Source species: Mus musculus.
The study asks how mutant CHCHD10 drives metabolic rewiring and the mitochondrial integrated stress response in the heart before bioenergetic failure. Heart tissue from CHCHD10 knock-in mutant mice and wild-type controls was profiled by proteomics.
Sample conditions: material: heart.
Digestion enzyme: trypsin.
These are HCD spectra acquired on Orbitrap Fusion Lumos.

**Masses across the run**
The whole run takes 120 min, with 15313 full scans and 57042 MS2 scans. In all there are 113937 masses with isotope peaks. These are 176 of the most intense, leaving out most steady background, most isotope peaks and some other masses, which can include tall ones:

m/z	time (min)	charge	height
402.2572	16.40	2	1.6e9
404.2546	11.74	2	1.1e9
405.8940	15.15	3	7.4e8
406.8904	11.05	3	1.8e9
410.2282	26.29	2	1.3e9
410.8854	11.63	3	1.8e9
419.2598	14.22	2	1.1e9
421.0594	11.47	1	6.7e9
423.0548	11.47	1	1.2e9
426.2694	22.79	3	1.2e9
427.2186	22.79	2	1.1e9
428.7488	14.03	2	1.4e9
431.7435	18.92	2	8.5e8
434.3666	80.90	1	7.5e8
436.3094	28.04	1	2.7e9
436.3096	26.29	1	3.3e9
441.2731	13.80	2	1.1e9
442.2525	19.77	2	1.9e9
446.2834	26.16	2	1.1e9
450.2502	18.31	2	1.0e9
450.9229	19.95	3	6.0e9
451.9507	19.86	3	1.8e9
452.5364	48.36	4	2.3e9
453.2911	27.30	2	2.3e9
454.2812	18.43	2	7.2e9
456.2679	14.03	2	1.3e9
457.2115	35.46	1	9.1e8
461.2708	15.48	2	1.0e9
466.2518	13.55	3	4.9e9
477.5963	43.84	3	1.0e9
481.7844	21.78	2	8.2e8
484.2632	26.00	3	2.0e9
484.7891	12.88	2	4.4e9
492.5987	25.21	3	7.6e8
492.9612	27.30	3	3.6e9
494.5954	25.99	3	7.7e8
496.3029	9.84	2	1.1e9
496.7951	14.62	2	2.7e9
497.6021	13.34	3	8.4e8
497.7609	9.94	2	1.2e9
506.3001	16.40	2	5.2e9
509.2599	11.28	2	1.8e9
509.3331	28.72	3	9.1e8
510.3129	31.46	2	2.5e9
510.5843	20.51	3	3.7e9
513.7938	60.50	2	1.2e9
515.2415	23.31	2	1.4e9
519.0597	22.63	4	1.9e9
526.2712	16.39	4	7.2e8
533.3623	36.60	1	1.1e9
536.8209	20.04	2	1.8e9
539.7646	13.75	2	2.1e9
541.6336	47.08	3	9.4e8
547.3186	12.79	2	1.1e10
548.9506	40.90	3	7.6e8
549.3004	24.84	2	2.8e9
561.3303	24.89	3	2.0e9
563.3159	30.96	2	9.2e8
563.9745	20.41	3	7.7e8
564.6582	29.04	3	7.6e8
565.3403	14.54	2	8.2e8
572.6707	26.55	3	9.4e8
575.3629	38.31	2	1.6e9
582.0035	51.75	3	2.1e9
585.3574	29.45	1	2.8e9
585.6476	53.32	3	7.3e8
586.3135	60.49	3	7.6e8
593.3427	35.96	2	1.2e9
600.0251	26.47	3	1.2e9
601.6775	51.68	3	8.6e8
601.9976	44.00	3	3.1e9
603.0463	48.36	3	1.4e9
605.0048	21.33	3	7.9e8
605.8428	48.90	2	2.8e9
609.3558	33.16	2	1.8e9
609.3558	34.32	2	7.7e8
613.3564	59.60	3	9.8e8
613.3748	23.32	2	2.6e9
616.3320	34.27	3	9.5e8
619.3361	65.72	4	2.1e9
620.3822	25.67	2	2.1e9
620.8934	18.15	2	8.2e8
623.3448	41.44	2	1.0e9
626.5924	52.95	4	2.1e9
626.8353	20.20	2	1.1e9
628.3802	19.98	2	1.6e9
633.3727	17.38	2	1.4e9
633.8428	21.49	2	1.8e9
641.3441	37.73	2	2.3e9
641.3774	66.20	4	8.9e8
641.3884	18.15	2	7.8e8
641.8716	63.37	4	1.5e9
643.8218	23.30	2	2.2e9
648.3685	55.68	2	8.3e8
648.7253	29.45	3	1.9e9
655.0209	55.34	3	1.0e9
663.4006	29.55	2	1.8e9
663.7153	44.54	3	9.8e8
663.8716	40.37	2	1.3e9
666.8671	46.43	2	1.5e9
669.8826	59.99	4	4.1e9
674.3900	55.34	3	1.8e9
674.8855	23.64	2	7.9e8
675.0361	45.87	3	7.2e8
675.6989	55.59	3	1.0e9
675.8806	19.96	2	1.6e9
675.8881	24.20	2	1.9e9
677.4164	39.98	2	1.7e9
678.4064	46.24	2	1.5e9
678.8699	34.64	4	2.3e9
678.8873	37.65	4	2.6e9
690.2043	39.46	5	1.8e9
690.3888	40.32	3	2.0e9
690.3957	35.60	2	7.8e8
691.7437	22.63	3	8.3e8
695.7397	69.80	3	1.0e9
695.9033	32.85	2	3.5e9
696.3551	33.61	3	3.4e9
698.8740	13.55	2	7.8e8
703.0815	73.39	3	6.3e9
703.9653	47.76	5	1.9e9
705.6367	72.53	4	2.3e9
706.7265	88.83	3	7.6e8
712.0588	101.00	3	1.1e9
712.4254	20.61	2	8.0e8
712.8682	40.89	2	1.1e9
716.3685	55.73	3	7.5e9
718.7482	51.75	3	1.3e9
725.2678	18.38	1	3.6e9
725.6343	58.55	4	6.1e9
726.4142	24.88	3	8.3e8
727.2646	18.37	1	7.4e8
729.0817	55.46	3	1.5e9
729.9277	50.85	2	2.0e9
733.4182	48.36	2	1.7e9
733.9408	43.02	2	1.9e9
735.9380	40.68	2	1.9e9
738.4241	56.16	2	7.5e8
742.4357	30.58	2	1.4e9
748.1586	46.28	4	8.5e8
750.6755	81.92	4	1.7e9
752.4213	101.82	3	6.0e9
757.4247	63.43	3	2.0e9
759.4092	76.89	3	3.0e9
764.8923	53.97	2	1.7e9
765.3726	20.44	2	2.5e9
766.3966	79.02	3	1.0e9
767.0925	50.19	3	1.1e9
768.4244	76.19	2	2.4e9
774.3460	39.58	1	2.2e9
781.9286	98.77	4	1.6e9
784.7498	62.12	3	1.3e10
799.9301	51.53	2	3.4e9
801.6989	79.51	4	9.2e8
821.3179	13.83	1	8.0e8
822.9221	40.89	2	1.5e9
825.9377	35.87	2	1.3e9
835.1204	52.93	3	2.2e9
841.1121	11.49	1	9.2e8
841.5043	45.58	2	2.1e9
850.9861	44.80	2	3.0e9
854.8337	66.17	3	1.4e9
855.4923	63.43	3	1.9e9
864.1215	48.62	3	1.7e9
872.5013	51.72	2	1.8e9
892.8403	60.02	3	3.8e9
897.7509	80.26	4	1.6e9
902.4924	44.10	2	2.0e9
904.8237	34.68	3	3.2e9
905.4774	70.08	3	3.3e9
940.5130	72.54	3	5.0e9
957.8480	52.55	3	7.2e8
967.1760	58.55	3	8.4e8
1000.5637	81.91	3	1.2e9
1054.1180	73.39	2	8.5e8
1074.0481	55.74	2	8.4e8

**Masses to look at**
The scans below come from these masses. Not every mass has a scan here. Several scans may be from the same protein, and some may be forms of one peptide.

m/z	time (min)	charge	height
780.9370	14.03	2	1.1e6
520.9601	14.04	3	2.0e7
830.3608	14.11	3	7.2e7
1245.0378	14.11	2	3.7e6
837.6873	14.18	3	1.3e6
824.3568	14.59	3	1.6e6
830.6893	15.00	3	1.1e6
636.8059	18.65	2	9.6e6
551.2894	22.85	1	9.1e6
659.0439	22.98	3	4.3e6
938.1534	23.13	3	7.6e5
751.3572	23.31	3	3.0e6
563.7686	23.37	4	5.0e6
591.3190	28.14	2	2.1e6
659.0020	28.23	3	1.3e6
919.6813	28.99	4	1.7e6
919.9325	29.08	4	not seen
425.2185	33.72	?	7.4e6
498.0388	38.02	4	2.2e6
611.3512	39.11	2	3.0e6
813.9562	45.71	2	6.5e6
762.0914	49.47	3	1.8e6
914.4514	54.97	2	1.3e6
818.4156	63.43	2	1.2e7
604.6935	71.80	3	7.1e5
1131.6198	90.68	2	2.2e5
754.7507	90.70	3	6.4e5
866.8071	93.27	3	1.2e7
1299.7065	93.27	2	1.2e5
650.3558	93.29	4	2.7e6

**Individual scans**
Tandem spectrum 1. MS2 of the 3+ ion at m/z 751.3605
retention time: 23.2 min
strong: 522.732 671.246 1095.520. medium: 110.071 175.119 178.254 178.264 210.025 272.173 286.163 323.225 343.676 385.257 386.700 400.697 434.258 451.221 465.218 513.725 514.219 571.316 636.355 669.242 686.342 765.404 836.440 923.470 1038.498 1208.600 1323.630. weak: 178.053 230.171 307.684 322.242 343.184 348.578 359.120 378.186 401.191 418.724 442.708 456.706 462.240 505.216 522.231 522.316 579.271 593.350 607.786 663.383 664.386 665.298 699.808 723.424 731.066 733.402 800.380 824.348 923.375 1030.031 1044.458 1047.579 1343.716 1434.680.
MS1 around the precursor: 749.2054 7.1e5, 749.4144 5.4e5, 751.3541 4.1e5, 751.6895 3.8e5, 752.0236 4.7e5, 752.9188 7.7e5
Peptide candidates:
* (tmtpro)-EHDNEDLGDSAENHLPR [good, 90%]
Ions assigned: 175.119 (y1), 272.173 (y2), 385.257 (y3), 522.316 (y4), 636.355 (y5), 765.404 (y6), 836.440 (y7), 418.724 (y7^2), 923.470 (y8), 462.240 (y8^2), 1038.498 (y9), 1095.520 (y10), 1208.600 (y11), 1323.630 (y12), 434.258 (b1), 571.316 (b2), 286.163 (b2^2), 686.342 (b3), 343.676 (b3^2), 800.380 (b4), 400.697 (b4^2), 465.218 (b5^2), 1044.458 (b6), 522.732 (b6^2), 579.271 (b7^2), 607.786 (b8^2), 665.298 (b9^2), 456.706 (b5-NH3^2), 513.725 (b6-H2O^2), 514.219 (b6-NH3^2), 699.808 (b10-H2O^2), 359.120 (int. DNE), 110.071 (immonium H)

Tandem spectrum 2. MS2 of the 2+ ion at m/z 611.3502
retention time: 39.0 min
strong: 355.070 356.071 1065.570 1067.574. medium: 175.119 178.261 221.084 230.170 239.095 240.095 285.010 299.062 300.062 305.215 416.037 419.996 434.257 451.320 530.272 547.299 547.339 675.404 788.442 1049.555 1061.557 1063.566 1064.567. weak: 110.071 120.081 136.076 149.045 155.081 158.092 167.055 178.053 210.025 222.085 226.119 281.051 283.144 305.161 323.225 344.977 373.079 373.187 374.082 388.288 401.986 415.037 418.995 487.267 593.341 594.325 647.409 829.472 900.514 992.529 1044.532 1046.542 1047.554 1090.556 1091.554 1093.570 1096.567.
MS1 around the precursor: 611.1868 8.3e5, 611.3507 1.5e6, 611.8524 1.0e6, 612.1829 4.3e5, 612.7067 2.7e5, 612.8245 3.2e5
Peptide candidates:
* (tmtpro)-EIQPGAFR [firm, 98%]
Ions assigned: 175.119 (y1), 547.299 (y5), 788.442 (y7), 434.257 (b1), 547.339 (b2), 675.404 (b3), 829.472 (b5), 900.514 (b6), 158.092 (y1-NH3), 305.161 (y2-NH3), 530.272 (y5-NH3), 647.409 (a3), 120.081 (immonium F), 305.215 (intact tag)

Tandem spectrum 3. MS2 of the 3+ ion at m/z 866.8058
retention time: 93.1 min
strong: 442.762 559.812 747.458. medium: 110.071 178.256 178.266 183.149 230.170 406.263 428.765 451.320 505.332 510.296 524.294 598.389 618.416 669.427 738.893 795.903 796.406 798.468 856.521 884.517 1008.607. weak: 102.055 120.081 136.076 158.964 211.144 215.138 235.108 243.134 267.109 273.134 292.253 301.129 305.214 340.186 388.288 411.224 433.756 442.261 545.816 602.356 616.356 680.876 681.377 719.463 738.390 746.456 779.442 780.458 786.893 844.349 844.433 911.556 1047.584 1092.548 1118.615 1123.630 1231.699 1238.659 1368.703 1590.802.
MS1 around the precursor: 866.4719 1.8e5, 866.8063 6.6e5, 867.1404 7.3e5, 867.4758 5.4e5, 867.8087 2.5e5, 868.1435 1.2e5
Peptide candidates:
* (tmtpro)-TVLEHYALEDDPLEAFK(tmtpro) [firm, 99%]
Ions assigned: 451.320 (y1), 598.389 (y2), 669.427 (y3), 798.468 (y4), 911.556 (y5), 1008.607 (y6), 1123.630 (y7), 1238.659 (y8), 406.263 (b1), 505.332 (b2), 618.416 (b3), 747.458 (b4), 884.517 (b5), 442.762 (b5^2), 1047.584 (b6), 524.294 (b6^2), 1118.615 (b7), 559.812 (b7^2), 1231.699 (b8), 616.356 (b8^2), 680.876 (b9^2), 738.390 (b10^2), 1590.802 (b11), 795.903 (b11^2), 844.433 (b12^2), 780.458 (y4-H2O), 433.756 (b5-H2O^2), 786.893 (b11-H2O^2), 719.463 (a4), 856.521 (a5), 183.149 (int. PL-CO), 211.144 (int. PL), 215.138 (int. LE-CO), 235.108 (int. YA), 243.134 (int. LE), 267.109 (int. EH), 273.134 (int. HY-CO), 301.129 (int. HY), 340.186 (int. PLE), 411.224 (int. PLEA), 102.055 (immonium E), 110.071 (immonium H), 120.081 (immonium F), 136.076 (immonium Y), 305.214 (intact tag), 681.377 (b9^2 isotope), 738.893 (b10^2 isotope), 796.406 (b11^2 isotope)

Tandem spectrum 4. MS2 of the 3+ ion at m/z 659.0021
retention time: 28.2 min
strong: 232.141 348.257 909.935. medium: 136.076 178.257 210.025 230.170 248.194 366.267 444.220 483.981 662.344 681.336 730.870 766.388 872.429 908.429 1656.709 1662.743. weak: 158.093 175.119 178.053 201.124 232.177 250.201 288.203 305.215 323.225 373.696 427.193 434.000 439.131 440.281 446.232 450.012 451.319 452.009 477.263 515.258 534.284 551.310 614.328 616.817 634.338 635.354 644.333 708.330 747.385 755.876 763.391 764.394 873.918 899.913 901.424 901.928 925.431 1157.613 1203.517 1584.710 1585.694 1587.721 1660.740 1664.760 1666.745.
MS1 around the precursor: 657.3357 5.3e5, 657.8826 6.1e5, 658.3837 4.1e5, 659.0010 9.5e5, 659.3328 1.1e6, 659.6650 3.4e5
Peptide candidates: no confident match

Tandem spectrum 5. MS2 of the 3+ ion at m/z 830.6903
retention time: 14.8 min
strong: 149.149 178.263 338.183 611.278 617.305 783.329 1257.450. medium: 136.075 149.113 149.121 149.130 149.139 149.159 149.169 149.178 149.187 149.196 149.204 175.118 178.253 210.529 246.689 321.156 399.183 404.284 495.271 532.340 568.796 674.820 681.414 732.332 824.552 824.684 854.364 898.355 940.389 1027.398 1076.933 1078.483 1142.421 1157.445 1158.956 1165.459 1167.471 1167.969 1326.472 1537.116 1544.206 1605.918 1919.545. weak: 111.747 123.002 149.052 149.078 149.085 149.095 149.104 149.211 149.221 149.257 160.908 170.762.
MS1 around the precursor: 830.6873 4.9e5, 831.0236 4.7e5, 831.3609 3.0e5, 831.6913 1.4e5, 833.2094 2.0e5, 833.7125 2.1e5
Peptide candidates:
* (tmtpro)-VQGREDEN(deam)DDEDGDSGEYR [firm, 99%]
Ions assigned: 175.118 (y1), 338.183 (y2), 611.278 (y5), 783.329 (y7), 898.355 (y8), 1027.398 (y9), 1142.421 (y10), 1257.450 (y11), 404.284 (b1), 532.340 (b2), 495.271 (b6^2), 617.305 (b8^2), 674.820 (b9^2), 732.332 (b10^2), 854.364 (b12^2), 940.389 (b14^2), 1076.933 (b17^2), 321.156 (y2-NH3), 824.684 (precursor-H2O^3), 136.075 (immonium Y)

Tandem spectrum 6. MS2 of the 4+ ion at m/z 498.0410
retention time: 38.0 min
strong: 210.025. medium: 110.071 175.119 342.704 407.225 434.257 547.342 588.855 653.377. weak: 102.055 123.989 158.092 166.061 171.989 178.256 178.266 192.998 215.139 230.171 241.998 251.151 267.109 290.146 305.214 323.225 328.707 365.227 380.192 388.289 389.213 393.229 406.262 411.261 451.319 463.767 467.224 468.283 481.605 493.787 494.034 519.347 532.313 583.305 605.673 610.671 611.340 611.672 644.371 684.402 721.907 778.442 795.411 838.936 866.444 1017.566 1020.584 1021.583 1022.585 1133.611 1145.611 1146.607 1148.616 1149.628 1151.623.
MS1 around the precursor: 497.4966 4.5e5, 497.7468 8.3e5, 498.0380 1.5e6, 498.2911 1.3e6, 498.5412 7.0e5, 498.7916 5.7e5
Peptide candidates:
* (tmtpro)-EIHELQNK(tmtpro)VDR [firm, 99%]
Ions assigned: 175.119 (y1), 290.146 (y2), 389.213 (y3), 411.261 (y4^2), 468.283 (y5^2), 532.313 (y6^2), 588.855 (y7^2), 653.377 (y8^2), 721.907 (y9^2), 481.605 (y9^3), 778.442 (y10^2), 434.257 (b1), 547.342 (b2), 684.402 (b3), 342.704 (b3^2), 407.225 (b4^2), 463.767 (b5^2), 158.092 (y1-NH3), 644.371 (y8-H2O^2), 406.262 (a1), 519.347 (a2), 493.787 (precursor-NH3^4), 251.151 (int. IH), 267.109 (int. HE), 380.192 (int. IHE), 102.055 (immonium E), 110.071 (immonium H), 305.214 (intact tag), 494.034 (precursor-NH3^4 isotope)

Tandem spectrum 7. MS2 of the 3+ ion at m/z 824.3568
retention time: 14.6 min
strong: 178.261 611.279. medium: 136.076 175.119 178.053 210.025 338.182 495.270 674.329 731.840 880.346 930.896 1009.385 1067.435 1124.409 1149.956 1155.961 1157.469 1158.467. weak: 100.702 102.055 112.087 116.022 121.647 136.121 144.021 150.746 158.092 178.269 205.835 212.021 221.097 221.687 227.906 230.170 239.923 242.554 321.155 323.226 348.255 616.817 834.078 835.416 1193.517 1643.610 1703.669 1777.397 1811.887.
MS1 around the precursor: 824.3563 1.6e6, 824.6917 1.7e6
Peptide candidates:
* (tmtpro)-VQGREDENDDED(-h2o)GDSGEYR [speculative, 20%]
* (tmtpro)-VQGREDENDDEDGD(-h2o)SGEYR [speculative, 20%]
Ions assigned (top candidate): 175.119 (y1), 338.182 (y2), 611.279 (y5), 880.346 (y8), 1009.385 (y9), 1124.409 (y10), 495.270 (b6^2), 616.817 (b8^2), 674.329 (b9^2), 731.840 (b10^2), 930.896 (b14^2), 1067.435 (b17^2), 158.092 (y1-NH3), 321.155 (y2-NH3), 102.055 (immonium E), 112.087 (immonium R-NH3), 136.076 (immonium Y)

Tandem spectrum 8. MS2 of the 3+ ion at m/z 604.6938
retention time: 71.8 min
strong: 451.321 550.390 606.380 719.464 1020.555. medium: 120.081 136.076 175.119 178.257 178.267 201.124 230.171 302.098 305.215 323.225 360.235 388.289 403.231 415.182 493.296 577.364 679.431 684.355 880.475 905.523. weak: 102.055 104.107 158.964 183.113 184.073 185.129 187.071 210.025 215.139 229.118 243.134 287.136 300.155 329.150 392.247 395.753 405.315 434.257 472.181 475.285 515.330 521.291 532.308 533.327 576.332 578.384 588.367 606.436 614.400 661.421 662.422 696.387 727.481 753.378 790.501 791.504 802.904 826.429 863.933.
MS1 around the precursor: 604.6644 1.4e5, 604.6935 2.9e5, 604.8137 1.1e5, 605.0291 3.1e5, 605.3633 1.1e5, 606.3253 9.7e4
Peptide candidates:
* (tmtpro)-STLLADDLEVK(tmtpro) [firm, 99%]
Ions assigned: 451.321 (y1), 550.390 (y2), 679.431 (y3), 392.247 (b1), 493.296 (b2), 606.380 (b3), 719.464 (b4), 790.501 (b5), 905.523 (b6), 1020.555 (b7), 661.421 (y3-H2O), 475.285 (b2-H2O), 588.367 (b3-H2O), 578.384 (a3), 185.129 (int. LA), 187.071 (int. AD), 201.124 (int. DL-CO), 215.139 (int. TL), 229.118 (int. DL), 243.134 (int. LE), 300.155 (int. LAD), 302.098 (int. ADD), 415.182 (int. LADD), 102.055 (immonium E), 305.215 (intact tag)

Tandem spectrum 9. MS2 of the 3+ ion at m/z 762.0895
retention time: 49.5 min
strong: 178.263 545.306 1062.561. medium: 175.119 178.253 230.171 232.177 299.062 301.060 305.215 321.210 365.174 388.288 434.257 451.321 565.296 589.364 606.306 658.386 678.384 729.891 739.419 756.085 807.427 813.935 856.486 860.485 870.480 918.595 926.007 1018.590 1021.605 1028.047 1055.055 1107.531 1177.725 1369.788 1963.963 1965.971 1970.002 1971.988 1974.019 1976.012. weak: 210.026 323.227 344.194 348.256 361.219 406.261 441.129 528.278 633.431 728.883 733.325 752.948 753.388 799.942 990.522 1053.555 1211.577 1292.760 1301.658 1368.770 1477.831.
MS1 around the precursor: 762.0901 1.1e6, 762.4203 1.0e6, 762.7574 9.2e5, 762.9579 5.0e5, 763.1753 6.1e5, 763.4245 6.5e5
Peptide candidates:
* (tmtpro)-EMLEGQDSK(tmtpro)LPSSVR [firm, 99%]
Ions assigned: 175.119 (y1), 361.219 (y3), 545.306 (y5), 658.386 (y6), 1177.725 (y8), 589.364 (y8^2), 1292.760 (y9), 1477.831 (y11), 739.419 (y11^2), 860.485 (y13^2), 926.007 (y14^2), 434.257 (b1), 565.296 (b2), 678.384 (b3), 807.427 (b4), 1107.531 (b7), 813.935 (b9^2), 870.480 (b10^2), 344.194 (y3-NH3), 528.278 (y5-NH3), 406.261 (a1), 756.085 (precursor-H2O^3), 305.215 (intact tag)

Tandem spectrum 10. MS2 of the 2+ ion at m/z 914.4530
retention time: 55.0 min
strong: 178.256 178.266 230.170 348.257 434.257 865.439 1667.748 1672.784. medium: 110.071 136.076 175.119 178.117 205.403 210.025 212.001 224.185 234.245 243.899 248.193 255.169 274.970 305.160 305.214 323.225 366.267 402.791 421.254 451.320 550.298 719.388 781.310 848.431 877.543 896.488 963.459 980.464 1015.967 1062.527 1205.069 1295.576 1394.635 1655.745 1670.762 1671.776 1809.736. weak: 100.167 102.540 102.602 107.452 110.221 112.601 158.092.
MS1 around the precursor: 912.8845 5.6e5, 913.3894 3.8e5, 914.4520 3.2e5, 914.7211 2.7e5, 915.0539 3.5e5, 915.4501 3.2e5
Peptide candidates:
* (tmtpro)-EVGEEN(deam)VSEEVFR [firm, 99%]
Ions assigned: 175.119 (y1), 421.254 (y3), 550.298 (y4), 865.439 (y7), 980.464 (y8), 1295.576 (y11), 1394.635 (y12), 434.257 (b1), 719.388 (b4), 848.431 (b5), 963.459 (b6), 1062.527 (b7), 158.092 (y1-NH3), 305.160 (y2-NH3), 305.214 (intact tag)

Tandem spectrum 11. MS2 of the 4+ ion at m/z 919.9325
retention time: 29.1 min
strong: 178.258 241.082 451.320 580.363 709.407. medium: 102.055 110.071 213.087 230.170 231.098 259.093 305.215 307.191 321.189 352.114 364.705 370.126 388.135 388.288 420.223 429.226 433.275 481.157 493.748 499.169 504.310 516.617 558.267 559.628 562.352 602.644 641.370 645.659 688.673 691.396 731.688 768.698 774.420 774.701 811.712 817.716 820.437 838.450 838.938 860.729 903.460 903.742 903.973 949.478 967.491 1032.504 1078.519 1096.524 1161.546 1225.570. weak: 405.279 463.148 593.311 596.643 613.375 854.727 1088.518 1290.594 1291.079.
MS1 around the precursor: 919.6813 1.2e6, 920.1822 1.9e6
Peptide candidates:
* (tmtpro)-QAHSEEEK(tmtpro)EEEEEEEEEEEEEK(tmtpro) via the M+1 peak [firm, 99%]
Ions assigned: 451.320 (y1), 580.363 (y2), 709.407 (y3), 838.450 (y4), 967.491 (y5), 1096.524 (y6), 1225.570 (y7), 433.275 (b1), 504.310 (b2), 641.370 (b3), 321.189 (b3^2), 364.705 (b4^2), 429.226 (b5^2), 493.748 (b6^2), 558.267 (b7^2), 774.420 (b8^2), 516.617 (b8^3), 838.938 (b9^2), 559.628 (b9^3), 903.460 (b10^2), 602.644 (b10^3), 645.659 (b11^3), 1032.504 (b12^2), 688.673 (b12^3), 731.688 (b13^3), 1161.546 (b14^2), 774.701 (b14^3), 817.716 (b15^3), 1290.594 (b16^2), 860.729 (b16^3), 903.742 (b17^3), 562.352 (y2-H2O), 691.396 (y3-H2O), 820.437 (y4-H2O), 949.478 (y5-H2O), 1078.519 (y6-H2O), 420.223 (b5-H2O^2), 1088.518 (b13-NH3^2), 405.279 (a1), 613.375 (a3), 231.098 (int. EE-CO), 241.082 (int. EE-H2O), 259.093 (int. EE), 370.126 (int. EEE-H2O), 388.135 (int. EEE), 102.055 (immonium E), 110.071 (immonium H), 305.215 (intact tag)

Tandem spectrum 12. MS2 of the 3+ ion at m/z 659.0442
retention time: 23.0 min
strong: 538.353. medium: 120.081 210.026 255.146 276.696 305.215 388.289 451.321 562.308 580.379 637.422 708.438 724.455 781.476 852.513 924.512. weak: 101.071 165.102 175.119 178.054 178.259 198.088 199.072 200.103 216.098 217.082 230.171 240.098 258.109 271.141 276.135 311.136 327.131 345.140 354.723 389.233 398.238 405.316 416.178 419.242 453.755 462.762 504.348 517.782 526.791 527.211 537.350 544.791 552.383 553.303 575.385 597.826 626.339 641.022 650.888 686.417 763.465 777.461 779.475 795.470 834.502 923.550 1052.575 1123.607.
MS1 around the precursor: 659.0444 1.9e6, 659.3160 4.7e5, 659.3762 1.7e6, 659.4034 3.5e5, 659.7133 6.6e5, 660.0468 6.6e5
Peptide candidates:
* K(tmtpro)FQSEQAAGSVSK(tmtpro) [good, 95%]
Ions assigned: 451.321 (y1), 538.353 (y2), 637.422 (y3), 724.455 (y4), 781.476 (y5), 852.513 (y6), 923.550 (y7), 580.379 (b2), 708.438 (b3), 354.723 (b3^2), 795.470 (b4), 398.238 (b4^2), 924.512 (b5), 462.762 (b5^2), 1052.575 (b6), 526.791 (b6^2), 1123.607 (b7), 562.308 (b7^2), 597.826 (b8^2), 626.339 (b9^2), 763.465 (y5-H2O), 834.502 (y6-H2O), 777.461 (b4-H2O), 389.233 (b4-H2O^2), 453.755 (b5-H2O^2), 517.782 (b6-H2O^2), 553.303 (b7-H2O^2), 405.316 (a1), 552.383 (a2), 198.088 (int. QS-H2O), 199.072 (int. SE-H2O), 200.103 (int. QA), 216.098 (int. QS), 217.082 (int. SE), 240.098 (int. EQ-H2O), 258.109 (int. EQ), 271.141 (int. QAA), 276.135 (int. FQ), 327.131 (int. QSE-H2O), 345.140 (int. QSE), 416.178 (int. SEQA), 101.071 (immonium Q), 120.081 (immonium F), 305.215 (intact tag)

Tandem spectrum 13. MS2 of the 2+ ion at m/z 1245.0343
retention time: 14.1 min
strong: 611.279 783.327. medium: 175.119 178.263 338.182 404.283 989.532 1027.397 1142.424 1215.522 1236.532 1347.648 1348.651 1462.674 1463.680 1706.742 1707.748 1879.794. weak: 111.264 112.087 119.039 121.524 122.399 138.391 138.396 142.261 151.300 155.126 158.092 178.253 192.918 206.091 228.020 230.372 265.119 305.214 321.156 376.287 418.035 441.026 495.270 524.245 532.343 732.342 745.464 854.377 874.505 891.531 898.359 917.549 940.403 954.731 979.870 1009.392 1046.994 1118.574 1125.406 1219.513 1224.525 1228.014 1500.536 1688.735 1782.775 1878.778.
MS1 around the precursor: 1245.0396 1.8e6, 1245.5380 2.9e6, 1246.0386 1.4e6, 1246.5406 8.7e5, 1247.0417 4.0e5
Relative to scan 5, this peptide measures about 1.00 Da lighter. Recurring here: that scan's b2, y1, y2, y5, y7, y8, y9 and y10.
Peptide candidates:
* (tmtpro)-VQGREDENDDEDGDSGEYR [firm, 99%]
Ions assigned: 175.119 (y1), 338.182 (y2), 524.245 (y4), 611.279 (y5), 783.327 (y7), 898.359 (y8), 1027.397 (y9), 1142.424 (y10), 1500.536 (y13), 404.283 (b1), 532.343 (b2), 745.464 (b4), 874.505 (b5), 989.532 (b6), 1118.574 (b7), 1347.648 (b9), 1462.674 (b10), 1706.742 (b12), 1878.778 (b14), 158.092 (y1-NH3), 321.156 (y2-NH3), 1009.392 (y9-H2O), 1125.406 (y10-NH3), 1688.735 (b12-H2O), 376.287 (a1), 1236.532 (precursor-NH3^2), 112.087 (immonium R-NH3), 305.214 (intact tag), 1348.651 (b9 isotope), 1707.748 (b12 isotope), 1879.794 (b14 isotope)

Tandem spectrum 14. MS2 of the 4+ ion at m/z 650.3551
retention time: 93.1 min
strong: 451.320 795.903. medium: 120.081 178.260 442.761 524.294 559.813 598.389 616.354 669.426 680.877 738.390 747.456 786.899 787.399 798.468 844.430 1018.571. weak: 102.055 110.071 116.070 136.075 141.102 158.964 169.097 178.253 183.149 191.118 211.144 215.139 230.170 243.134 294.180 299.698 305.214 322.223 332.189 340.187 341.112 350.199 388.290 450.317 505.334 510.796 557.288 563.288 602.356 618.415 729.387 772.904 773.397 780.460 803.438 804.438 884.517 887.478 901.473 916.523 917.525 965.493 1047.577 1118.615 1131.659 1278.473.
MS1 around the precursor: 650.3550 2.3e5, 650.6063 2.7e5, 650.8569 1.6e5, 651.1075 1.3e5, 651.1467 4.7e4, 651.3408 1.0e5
The same neutral mass as scan 3, in a different charge state and at about the same time. Shared peaks include scan 3's b9^2, b10^2, b11^2, b12^2, y1, y2, y3 and y4.
Peptide candidates:
* (tmtpro)-TVLEHYALEDDPLEAFK(tmtpro) [firm, 99%]
Ions assigned: 451.320 (y1), 598.389 (y2), 299.698 (y2^2), 669.426 (y3), 798.468 (y4), 505.334 (b2), 618.415 (b3), 747.456 (b4), 884.517 (b5), 442.761 (b5^2), 1047.577 (b6), 524.294 (b6^2), 1118.615 (b7), 559.813 (b7^2), 616.354 (b8^2), 680.877 (b9^2), 738.390 (b10^2), 795.903 (b11^2), 844.430 (b12^2), 965.493 (b14^2), 780.460 (y4-H2O), 729.387 (b10-H2O^2), 786.899 (b11-H2O^2), 183.149 (int. PL-CO), 211.144 (int. PL), 215.139 (int. LE-CO), 243.134 (int. LE), 340.187 (int. PLE), 102.055 (immonium E), 110.071 (immonium H), 120.081 (immonium F), 136.075 (immonium Y), 305.214 (intact tag), 787.399 (b11-H2O^2 isotope)

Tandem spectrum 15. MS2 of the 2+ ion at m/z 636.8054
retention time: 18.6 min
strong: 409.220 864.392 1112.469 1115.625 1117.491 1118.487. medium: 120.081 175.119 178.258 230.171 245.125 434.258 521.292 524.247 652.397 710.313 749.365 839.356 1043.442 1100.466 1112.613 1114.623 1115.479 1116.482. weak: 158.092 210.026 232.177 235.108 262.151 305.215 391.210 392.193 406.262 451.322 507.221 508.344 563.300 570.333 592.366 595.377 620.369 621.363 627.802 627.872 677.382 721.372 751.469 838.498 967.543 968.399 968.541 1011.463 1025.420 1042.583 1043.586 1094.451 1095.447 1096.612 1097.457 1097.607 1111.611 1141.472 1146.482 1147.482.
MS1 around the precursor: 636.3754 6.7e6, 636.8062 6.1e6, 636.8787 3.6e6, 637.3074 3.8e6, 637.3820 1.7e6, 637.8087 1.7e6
Peptide candidates:
* (tmtpro)-EEGEDFSR [firm, 99%]
Ions assigned: 175.119 (y1), 262.151 (y2), 409.220 (y3), 524.247 (y4), 710.313 (y6), 839.356 (y7), 434.258 (b1), 563.300 (b2), 749.365 (b4), 864.392 (b5), 1011.463 (b6), 158.092 (y1-NH3), 245.125 (y2-NH3), 391.210 (y3-H2O), 392.193 (y3-NH3), 507.221 (y4-NH3), 406.262 (a1), 721.372 (a4), 627.802 (precursor-H2O^2), 120.081 (immonium F), 305.215 (intact tag)
Likely co-fragmented peptide: (tmtpro)-ESVGSGK(tmtpro) (2+, m/z 636.38): 451.322 (y1), 508.344 (y2), 521.292 (b2), 595.377 (y3), 652.397 (y4), 677.382 (b4), 751.469 (y5), 838.498 (y6)

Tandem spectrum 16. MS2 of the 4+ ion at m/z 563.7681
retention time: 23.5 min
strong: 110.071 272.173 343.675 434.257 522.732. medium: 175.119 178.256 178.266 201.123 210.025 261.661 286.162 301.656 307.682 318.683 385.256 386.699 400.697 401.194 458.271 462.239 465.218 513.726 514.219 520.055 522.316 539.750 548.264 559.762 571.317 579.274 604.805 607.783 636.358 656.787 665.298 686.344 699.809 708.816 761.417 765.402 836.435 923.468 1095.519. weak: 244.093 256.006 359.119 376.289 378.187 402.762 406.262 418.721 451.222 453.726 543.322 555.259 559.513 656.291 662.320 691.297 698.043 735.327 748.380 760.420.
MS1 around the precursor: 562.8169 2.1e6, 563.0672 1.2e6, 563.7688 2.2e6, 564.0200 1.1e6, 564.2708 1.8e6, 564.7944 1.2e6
The same neutral mass as scan 1, at another charge and at about the same time. The peaks in common include scan 1's y4, y5, y6, y7, y7^2, y8, y8^2 and y10.
Peptide candidates:
* (tmtpro)-EHDNEDLGDSAENHLPR [firm, 99%]
Ions assigned: 175.119 (y1), 272.173 (y2), 385.256 (y3), 522.316 (y4), 261.661 (y4^2), 636.358 (y5), 318.683 (y5^2), 765.402 (y6), 836.435 (y7), 418.721 (y7^2), 923.468 (y8), 462.239 (y8^2), 1095.519 (y10), 548.264 (y10^2), 604.805 (y11^2), 662.320 (y12^2), 434.257 (b1), 571.317 (b2), 286.162 (b2^2), 686.344 (b3), 343.675 (b3^2), 400.697 (b4^2), 465.218 (b5^2), 522.732 (b6^2), 579.274 (b7^2), 607.783 (b8^2), 665.298 (b9^2), 708.816 (b10^2), 748.380 (y6-NH3), 453.726 (y8-NH3^2), 539.750 (y10-NH3^2), 513.726 (b6-H2O^2), 514.219 (b6-NH3^2), 656.291 (b9-H2O^2), 656.787 (b9-NH3^2), 699.809 (b10-H2O^2), 735.327 (b11-H2O^2), 406.262 (a1), 543.322 (a2), 559.513 (precursor-NH3^4), 244.093 (int. NE), 359.119 (int. DNE), 110.071 (immonium H), 559.762 (precursor-NH3^4 isotope)

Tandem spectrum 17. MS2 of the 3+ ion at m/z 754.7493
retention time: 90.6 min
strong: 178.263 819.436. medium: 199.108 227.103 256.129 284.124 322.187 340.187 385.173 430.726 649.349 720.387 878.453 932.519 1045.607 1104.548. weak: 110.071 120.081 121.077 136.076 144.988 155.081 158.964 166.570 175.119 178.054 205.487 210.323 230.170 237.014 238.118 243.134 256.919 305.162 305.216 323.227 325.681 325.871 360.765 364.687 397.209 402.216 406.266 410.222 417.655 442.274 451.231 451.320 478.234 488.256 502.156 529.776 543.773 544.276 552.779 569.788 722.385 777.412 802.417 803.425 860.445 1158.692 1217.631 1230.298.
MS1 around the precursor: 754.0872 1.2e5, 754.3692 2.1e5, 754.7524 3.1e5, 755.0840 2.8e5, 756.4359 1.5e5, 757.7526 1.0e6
Peptide candidates:
* (tmtpro)-TQDATGPELILPASIEFR [firm, 99%]
Ions assigned: 175.119 (y1), 322.187 (y2), 451.231 (y3), 722.385 (y6), 819.436 (y7), 410.222 (y7^2), 932.519 (y8), 1045.607 (y9), 1158.692 (y10), 406.266 (b1), 649.349 (b3), 720.387 (b4), 878.453 (b6), 1104.548 (b8), 1217.631 (b9), 305.162 (y2-NH3), 802.417 (y7-NH3), 803.425 (b5-H2O), 860.445 (b6-H2O), 155.081 (int. GP), 199.108 (int. PE-CO), 227.103 (int. PE), 238.118 (int. TGP-H2O), 243.134 (int. EL), 256.129 (int. TGP), 284.124 (int. GPE), 340.187 (int. PEL), 385.173 (int. TGPE), 397.209 (int. GPEL), 120.081 (immonium F), 305.216 (intact tag)

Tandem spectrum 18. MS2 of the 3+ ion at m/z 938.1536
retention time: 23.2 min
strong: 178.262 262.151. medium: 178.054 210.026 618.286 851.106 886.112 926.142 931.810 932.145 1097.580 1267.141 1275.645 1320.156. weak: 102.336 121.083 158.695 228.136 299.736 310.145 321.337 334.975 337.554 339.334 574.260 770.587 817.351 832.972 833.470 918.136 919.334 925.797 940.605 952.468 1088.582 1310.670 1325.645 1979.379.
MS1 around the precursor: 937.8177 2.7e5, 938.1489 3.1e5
Peptide candidates: no confident match

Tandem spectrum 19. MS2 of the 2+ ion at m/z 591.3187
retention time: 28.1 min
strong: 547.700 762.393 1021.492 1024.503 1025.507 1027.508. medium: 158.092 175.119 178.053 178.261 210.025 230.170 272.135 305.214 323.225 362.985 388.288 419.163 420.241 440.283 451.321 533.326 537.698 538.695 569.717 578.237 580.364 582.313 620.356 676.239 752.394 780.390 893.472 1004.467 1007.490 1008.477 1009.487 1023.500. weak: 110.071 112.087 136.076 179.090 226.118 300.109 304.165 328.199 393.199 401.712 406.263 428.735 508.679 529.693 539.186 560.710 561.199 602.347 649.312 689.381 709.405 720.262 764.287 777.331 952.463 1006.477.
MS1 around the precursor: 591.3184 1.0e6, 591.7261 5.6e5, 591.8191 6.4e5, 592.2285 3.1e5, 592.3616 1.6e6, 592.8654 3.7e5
Peptide candidates:
* (tmtpro)-DISC(cam)LNR [good, 85%]
Ions assigned: 175.119 (y1), 649.312 (y5), 762.393 (y6), 420.241 (b1), 533.326 (b2), 620.356 (b3), 780.390 (b4), 893.472 (b5), 158.092 (y1-NH3), 272.135 (y2-NH3), 602.347 (b3-H2O), 752.394 (a4), 582.313 (precursor-H2O^2), 112.087 (immonium R-NH3), 305.214 (intact tag)

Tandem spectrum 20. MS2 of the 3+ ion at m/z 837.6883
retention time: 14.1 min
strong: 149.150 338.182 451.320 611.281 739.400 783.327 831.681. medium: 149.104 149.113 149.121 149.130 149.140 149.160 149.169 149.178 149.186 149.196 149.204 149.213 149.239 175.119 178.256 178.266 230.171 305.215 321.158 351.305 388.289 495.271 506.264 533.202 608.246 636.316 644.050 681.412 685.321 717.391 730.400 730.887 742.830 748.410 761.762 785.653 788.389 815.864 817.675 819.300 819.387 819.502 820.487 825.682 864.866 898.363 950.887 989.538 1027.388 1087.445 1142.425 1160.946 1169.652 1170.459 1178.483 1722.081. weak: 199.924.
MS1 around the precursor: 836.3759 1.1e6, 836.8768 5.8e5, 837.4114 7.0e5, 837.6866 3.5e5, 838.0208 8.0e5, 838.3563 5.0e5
Peptide candidates:
* (tmtpro)-VQGREDENDDEDGDSGEYR and a sodium ion in place of a proton (+21.982 Da), position not fixed by the fragments [tentative, 40%]
Ions assigned: 175.119 (y1), 338.182 (y2), 611.281 (y5), 783.327 (y7), 898.363 (y8), 1027.388 (y9), 1142.425 (y10), 761.762 (y13^2), 989.538 (b6), 495.271 (b6^2), 685.321 (b9^2), 742.830 (b10^2), 864.866 (b12^2), 950.887 (b14^2), 1087.445 (b17^2), 321.158 (y2-NH3), 831.681 (precursor-H2O^3), 305.215 (intact tag)

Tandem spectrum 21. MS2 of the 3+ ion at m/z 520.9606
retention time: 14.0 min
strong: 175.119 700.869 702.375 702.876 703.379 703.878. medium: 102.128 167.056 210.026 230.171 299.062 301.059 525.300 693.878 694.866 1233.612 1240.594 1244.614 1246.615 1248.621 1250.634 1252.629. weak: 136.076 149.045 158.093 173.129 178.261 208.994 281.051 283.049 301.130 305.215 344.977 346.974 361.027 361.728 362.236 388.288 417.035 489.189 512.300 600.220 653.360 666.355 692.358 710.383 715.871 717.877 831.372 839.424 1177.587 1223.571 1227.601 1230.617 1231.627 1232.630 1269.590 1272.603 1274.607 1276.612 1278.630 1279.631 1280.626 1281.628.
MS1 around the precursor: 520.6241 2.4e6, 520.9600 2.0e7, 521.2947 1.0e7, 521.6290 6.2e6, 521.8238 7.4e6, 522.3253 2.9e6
Peptide candidates:
* (tmtpro)-GYQGEK(tmtpro)DR [good, 90%]
Ions assigned: 175.119 (y1), 361.728 (y3^2), 362.236 (b1), 525.300 (b2), 653.360 (b3), 710.383 (b4), 839.424 (b5), 693.878 (b7^2), 158.093 (y1-NH3), 136.076 (immonium Y), 305.215 (intact tag)

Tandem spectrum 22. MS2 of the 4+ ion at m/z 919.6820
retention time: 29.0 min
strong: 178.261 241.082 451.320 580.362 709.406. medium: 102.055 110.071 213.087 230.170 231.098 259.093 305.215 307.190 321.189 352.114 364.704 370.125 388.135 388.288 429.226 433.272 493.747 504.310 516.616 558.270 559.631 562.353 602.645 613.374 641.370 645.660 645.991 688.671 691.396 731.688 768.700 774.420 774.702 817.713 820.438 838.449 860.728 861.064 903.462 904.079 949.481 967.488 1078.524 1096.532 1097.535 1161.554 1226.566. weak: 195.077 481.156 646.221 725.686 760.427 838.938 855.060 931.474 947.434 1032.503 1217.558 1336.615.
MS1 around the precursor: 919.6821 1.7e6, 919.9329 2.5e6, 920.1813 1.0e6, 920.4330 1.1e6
Peptide candidates:
* (tmtpro)-QAHSEEEK(tmtpro)EEEEEEEEEEEEEK(tmtpro) [firm, 99%]
Ions assigned: 451.320 (y1), 580.362 (y2), 709.406 (y3), 838.449 (y4), 967.488 (y5), 1096.532 (y6), 433.272 (b1), 504.310 (b2), 641.370 (b3), 321.189 (b3^2), 364.704 (b4^2), 429.226 (b5^2), 493.747 (b6^2), 558.270 (b7^2), 774.420 (b8^2), 516.616 (b8^3), 838.938 (b9^2), 559.631 (b9^3), 903.462 (b10^2), 602.645 (b10^3), 645.660 (b11^3), 1032.503 (b12^2), 688.671 (b12^3), 731.688 (b13^3), 1161.554 (b14^2), 774.702 (b14^3), 817.713 (b15^3), 860.728 (b16^3), 562.353 (y2-H2O), 691.396 (y3-H2O), 820.438 (y4-H2O), 949.481 (y5-H2O), 1078.524 (y6-H2O), 1336.615 (y8-H2O), 1217.558 (b15-NH3^2), 613.374 (a3), 231.098 (int. EE-CO), 241.082 (int. EE-H2O), 259.093 (int. EE), 370.125 (int. EEE-H2O), 388.135 (int. EEE), 102.055 (immonium E), 110.071 (immonium H), 305.215 (intact tag), 645.991 (b11^3 isotope), 861.064 (b16^3 isotope), 1097.535 (y6 isotope)

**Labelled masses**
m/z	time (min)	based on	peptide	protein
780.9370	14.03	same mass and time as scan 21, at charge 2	(tmtpro)-GYQGEK(tmtpro)DR	Hrc
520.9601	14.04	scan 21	(tmtpro)-GYQGEK(tmtpro)DR	Hrc
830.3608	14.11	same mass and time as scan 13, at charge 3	(tmtpro)-VQGREDENDDEDGDSGEYR	Hrc
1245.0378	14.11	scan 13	(tmtpro)-VQGREDENDDEDGDSGEYR	Hrc
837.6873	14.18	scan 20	(tmtpro)-VQGREDENDDEDGDSGEYR, carrying a sodium ion in place of a proton (+21.982 Da) at an undetermined site (only a guess)	Hrc, if the peptide is right
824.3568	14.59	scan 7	(tmtpro)-VQGREDENDDED(-h2o)GDSGEYR (only a guess)	Hrc, if the peptide is right
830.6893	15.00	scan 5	(tmtpro)-VQGREDEN(deam)DDEDGDSGEYR	Hrc
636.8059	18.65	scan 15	(tmtpro)-EEGEDFSR	Hrc
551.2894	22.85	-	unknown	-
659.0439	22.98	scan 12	K(tmtpro)FQSEQAAGSVSK(tmtpro)	Fis1
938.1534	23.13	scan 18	unknown	-
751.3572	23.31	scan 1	(tmtpro)-EHDNEDLGDSAENHLPR	Hrc
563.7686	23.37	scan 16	(tmtpro)-EHDNEDLGDSAENHLPR	Hrc
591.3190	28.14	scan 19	(tmtpro)-DISC(cam)LNR	Timm50
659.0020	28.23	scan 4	unknown	-
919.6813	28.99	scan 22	(tmtpro)-QAHSEEEK(tmtpro)EEEEEEEEEEEEEK(tmtpro)	Hrc
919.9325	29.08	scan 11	(tmtpro)-QAHSEEEK(tmtpro)EEEEEEEEEEEEEK(tmtpro) via the M+1 peak	Hrc
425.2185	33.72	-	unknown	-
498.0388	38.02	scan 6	(tmtpro)-EIHELQNK(tmtpro)VDR	Afdn
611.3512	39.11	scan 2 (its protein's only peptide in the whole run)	(tmtpro)-EIQPGAFR	Pxdn (rests on one peptide)
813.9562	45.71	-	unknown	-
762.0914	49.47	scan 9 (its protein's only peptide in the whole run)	(tmtpro)-EMLEGQDSK(tmtpro)LPSSVR	Wdr37 (rests on one peptide)
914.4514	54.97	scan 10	(tmtpro)-EVGEEN(deam)VSEEVFR	Hrc
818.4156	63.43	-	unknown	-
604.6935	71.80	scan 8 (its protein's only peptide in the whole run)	(tmtpro)-STLLADDLEVK(tmtpro)	Evi2b (rests on one peptide)
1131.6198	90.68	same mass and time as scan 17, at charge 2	(tmtpro)-TQDATGPELILPASIEFR	Afdn
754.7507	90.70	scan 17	(tmtpro)-TQDATGPELILPASIEFR	Afdn
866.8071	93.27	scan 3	(tmtpro)-TVLEHYALEDDPLEAFK(tmtpro)	Timm50
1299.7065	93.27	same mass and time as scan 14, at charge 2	(tmtpro)-TVLEHYALEDDPLEAFK(tmtpro)	Timm50
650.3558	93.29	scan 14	(tmtpro)-TVLEHYALEDDPLEAFK(tmtpro)	Timm50

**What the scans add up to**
- Scans 1, 5, 10, 11, 13, 15, 16, 21 and 22: 6 peptides of Histidine rich calcium binding protein (Hrc, G5E8J6). These scans cover residues 64-71, 75-82, 97-109, 120-136, 258-276 and 539-560 of its 738 residues. Scans 7 and 20 may belong here too.
- Scans 3, 14 and 19: 2 peptides of Mitochondrial import inner membrane translocase subunit TIM50 (Timm50, Q9D880). These scans cover residues 233-239 and 296-312 of its 353 residues.
- Scans 6 and 17: 2 peptides of Afadin (Afdn, Q9QZQ1). These scans cover residues 591-608 and 1537-1547 of its 1820 residues.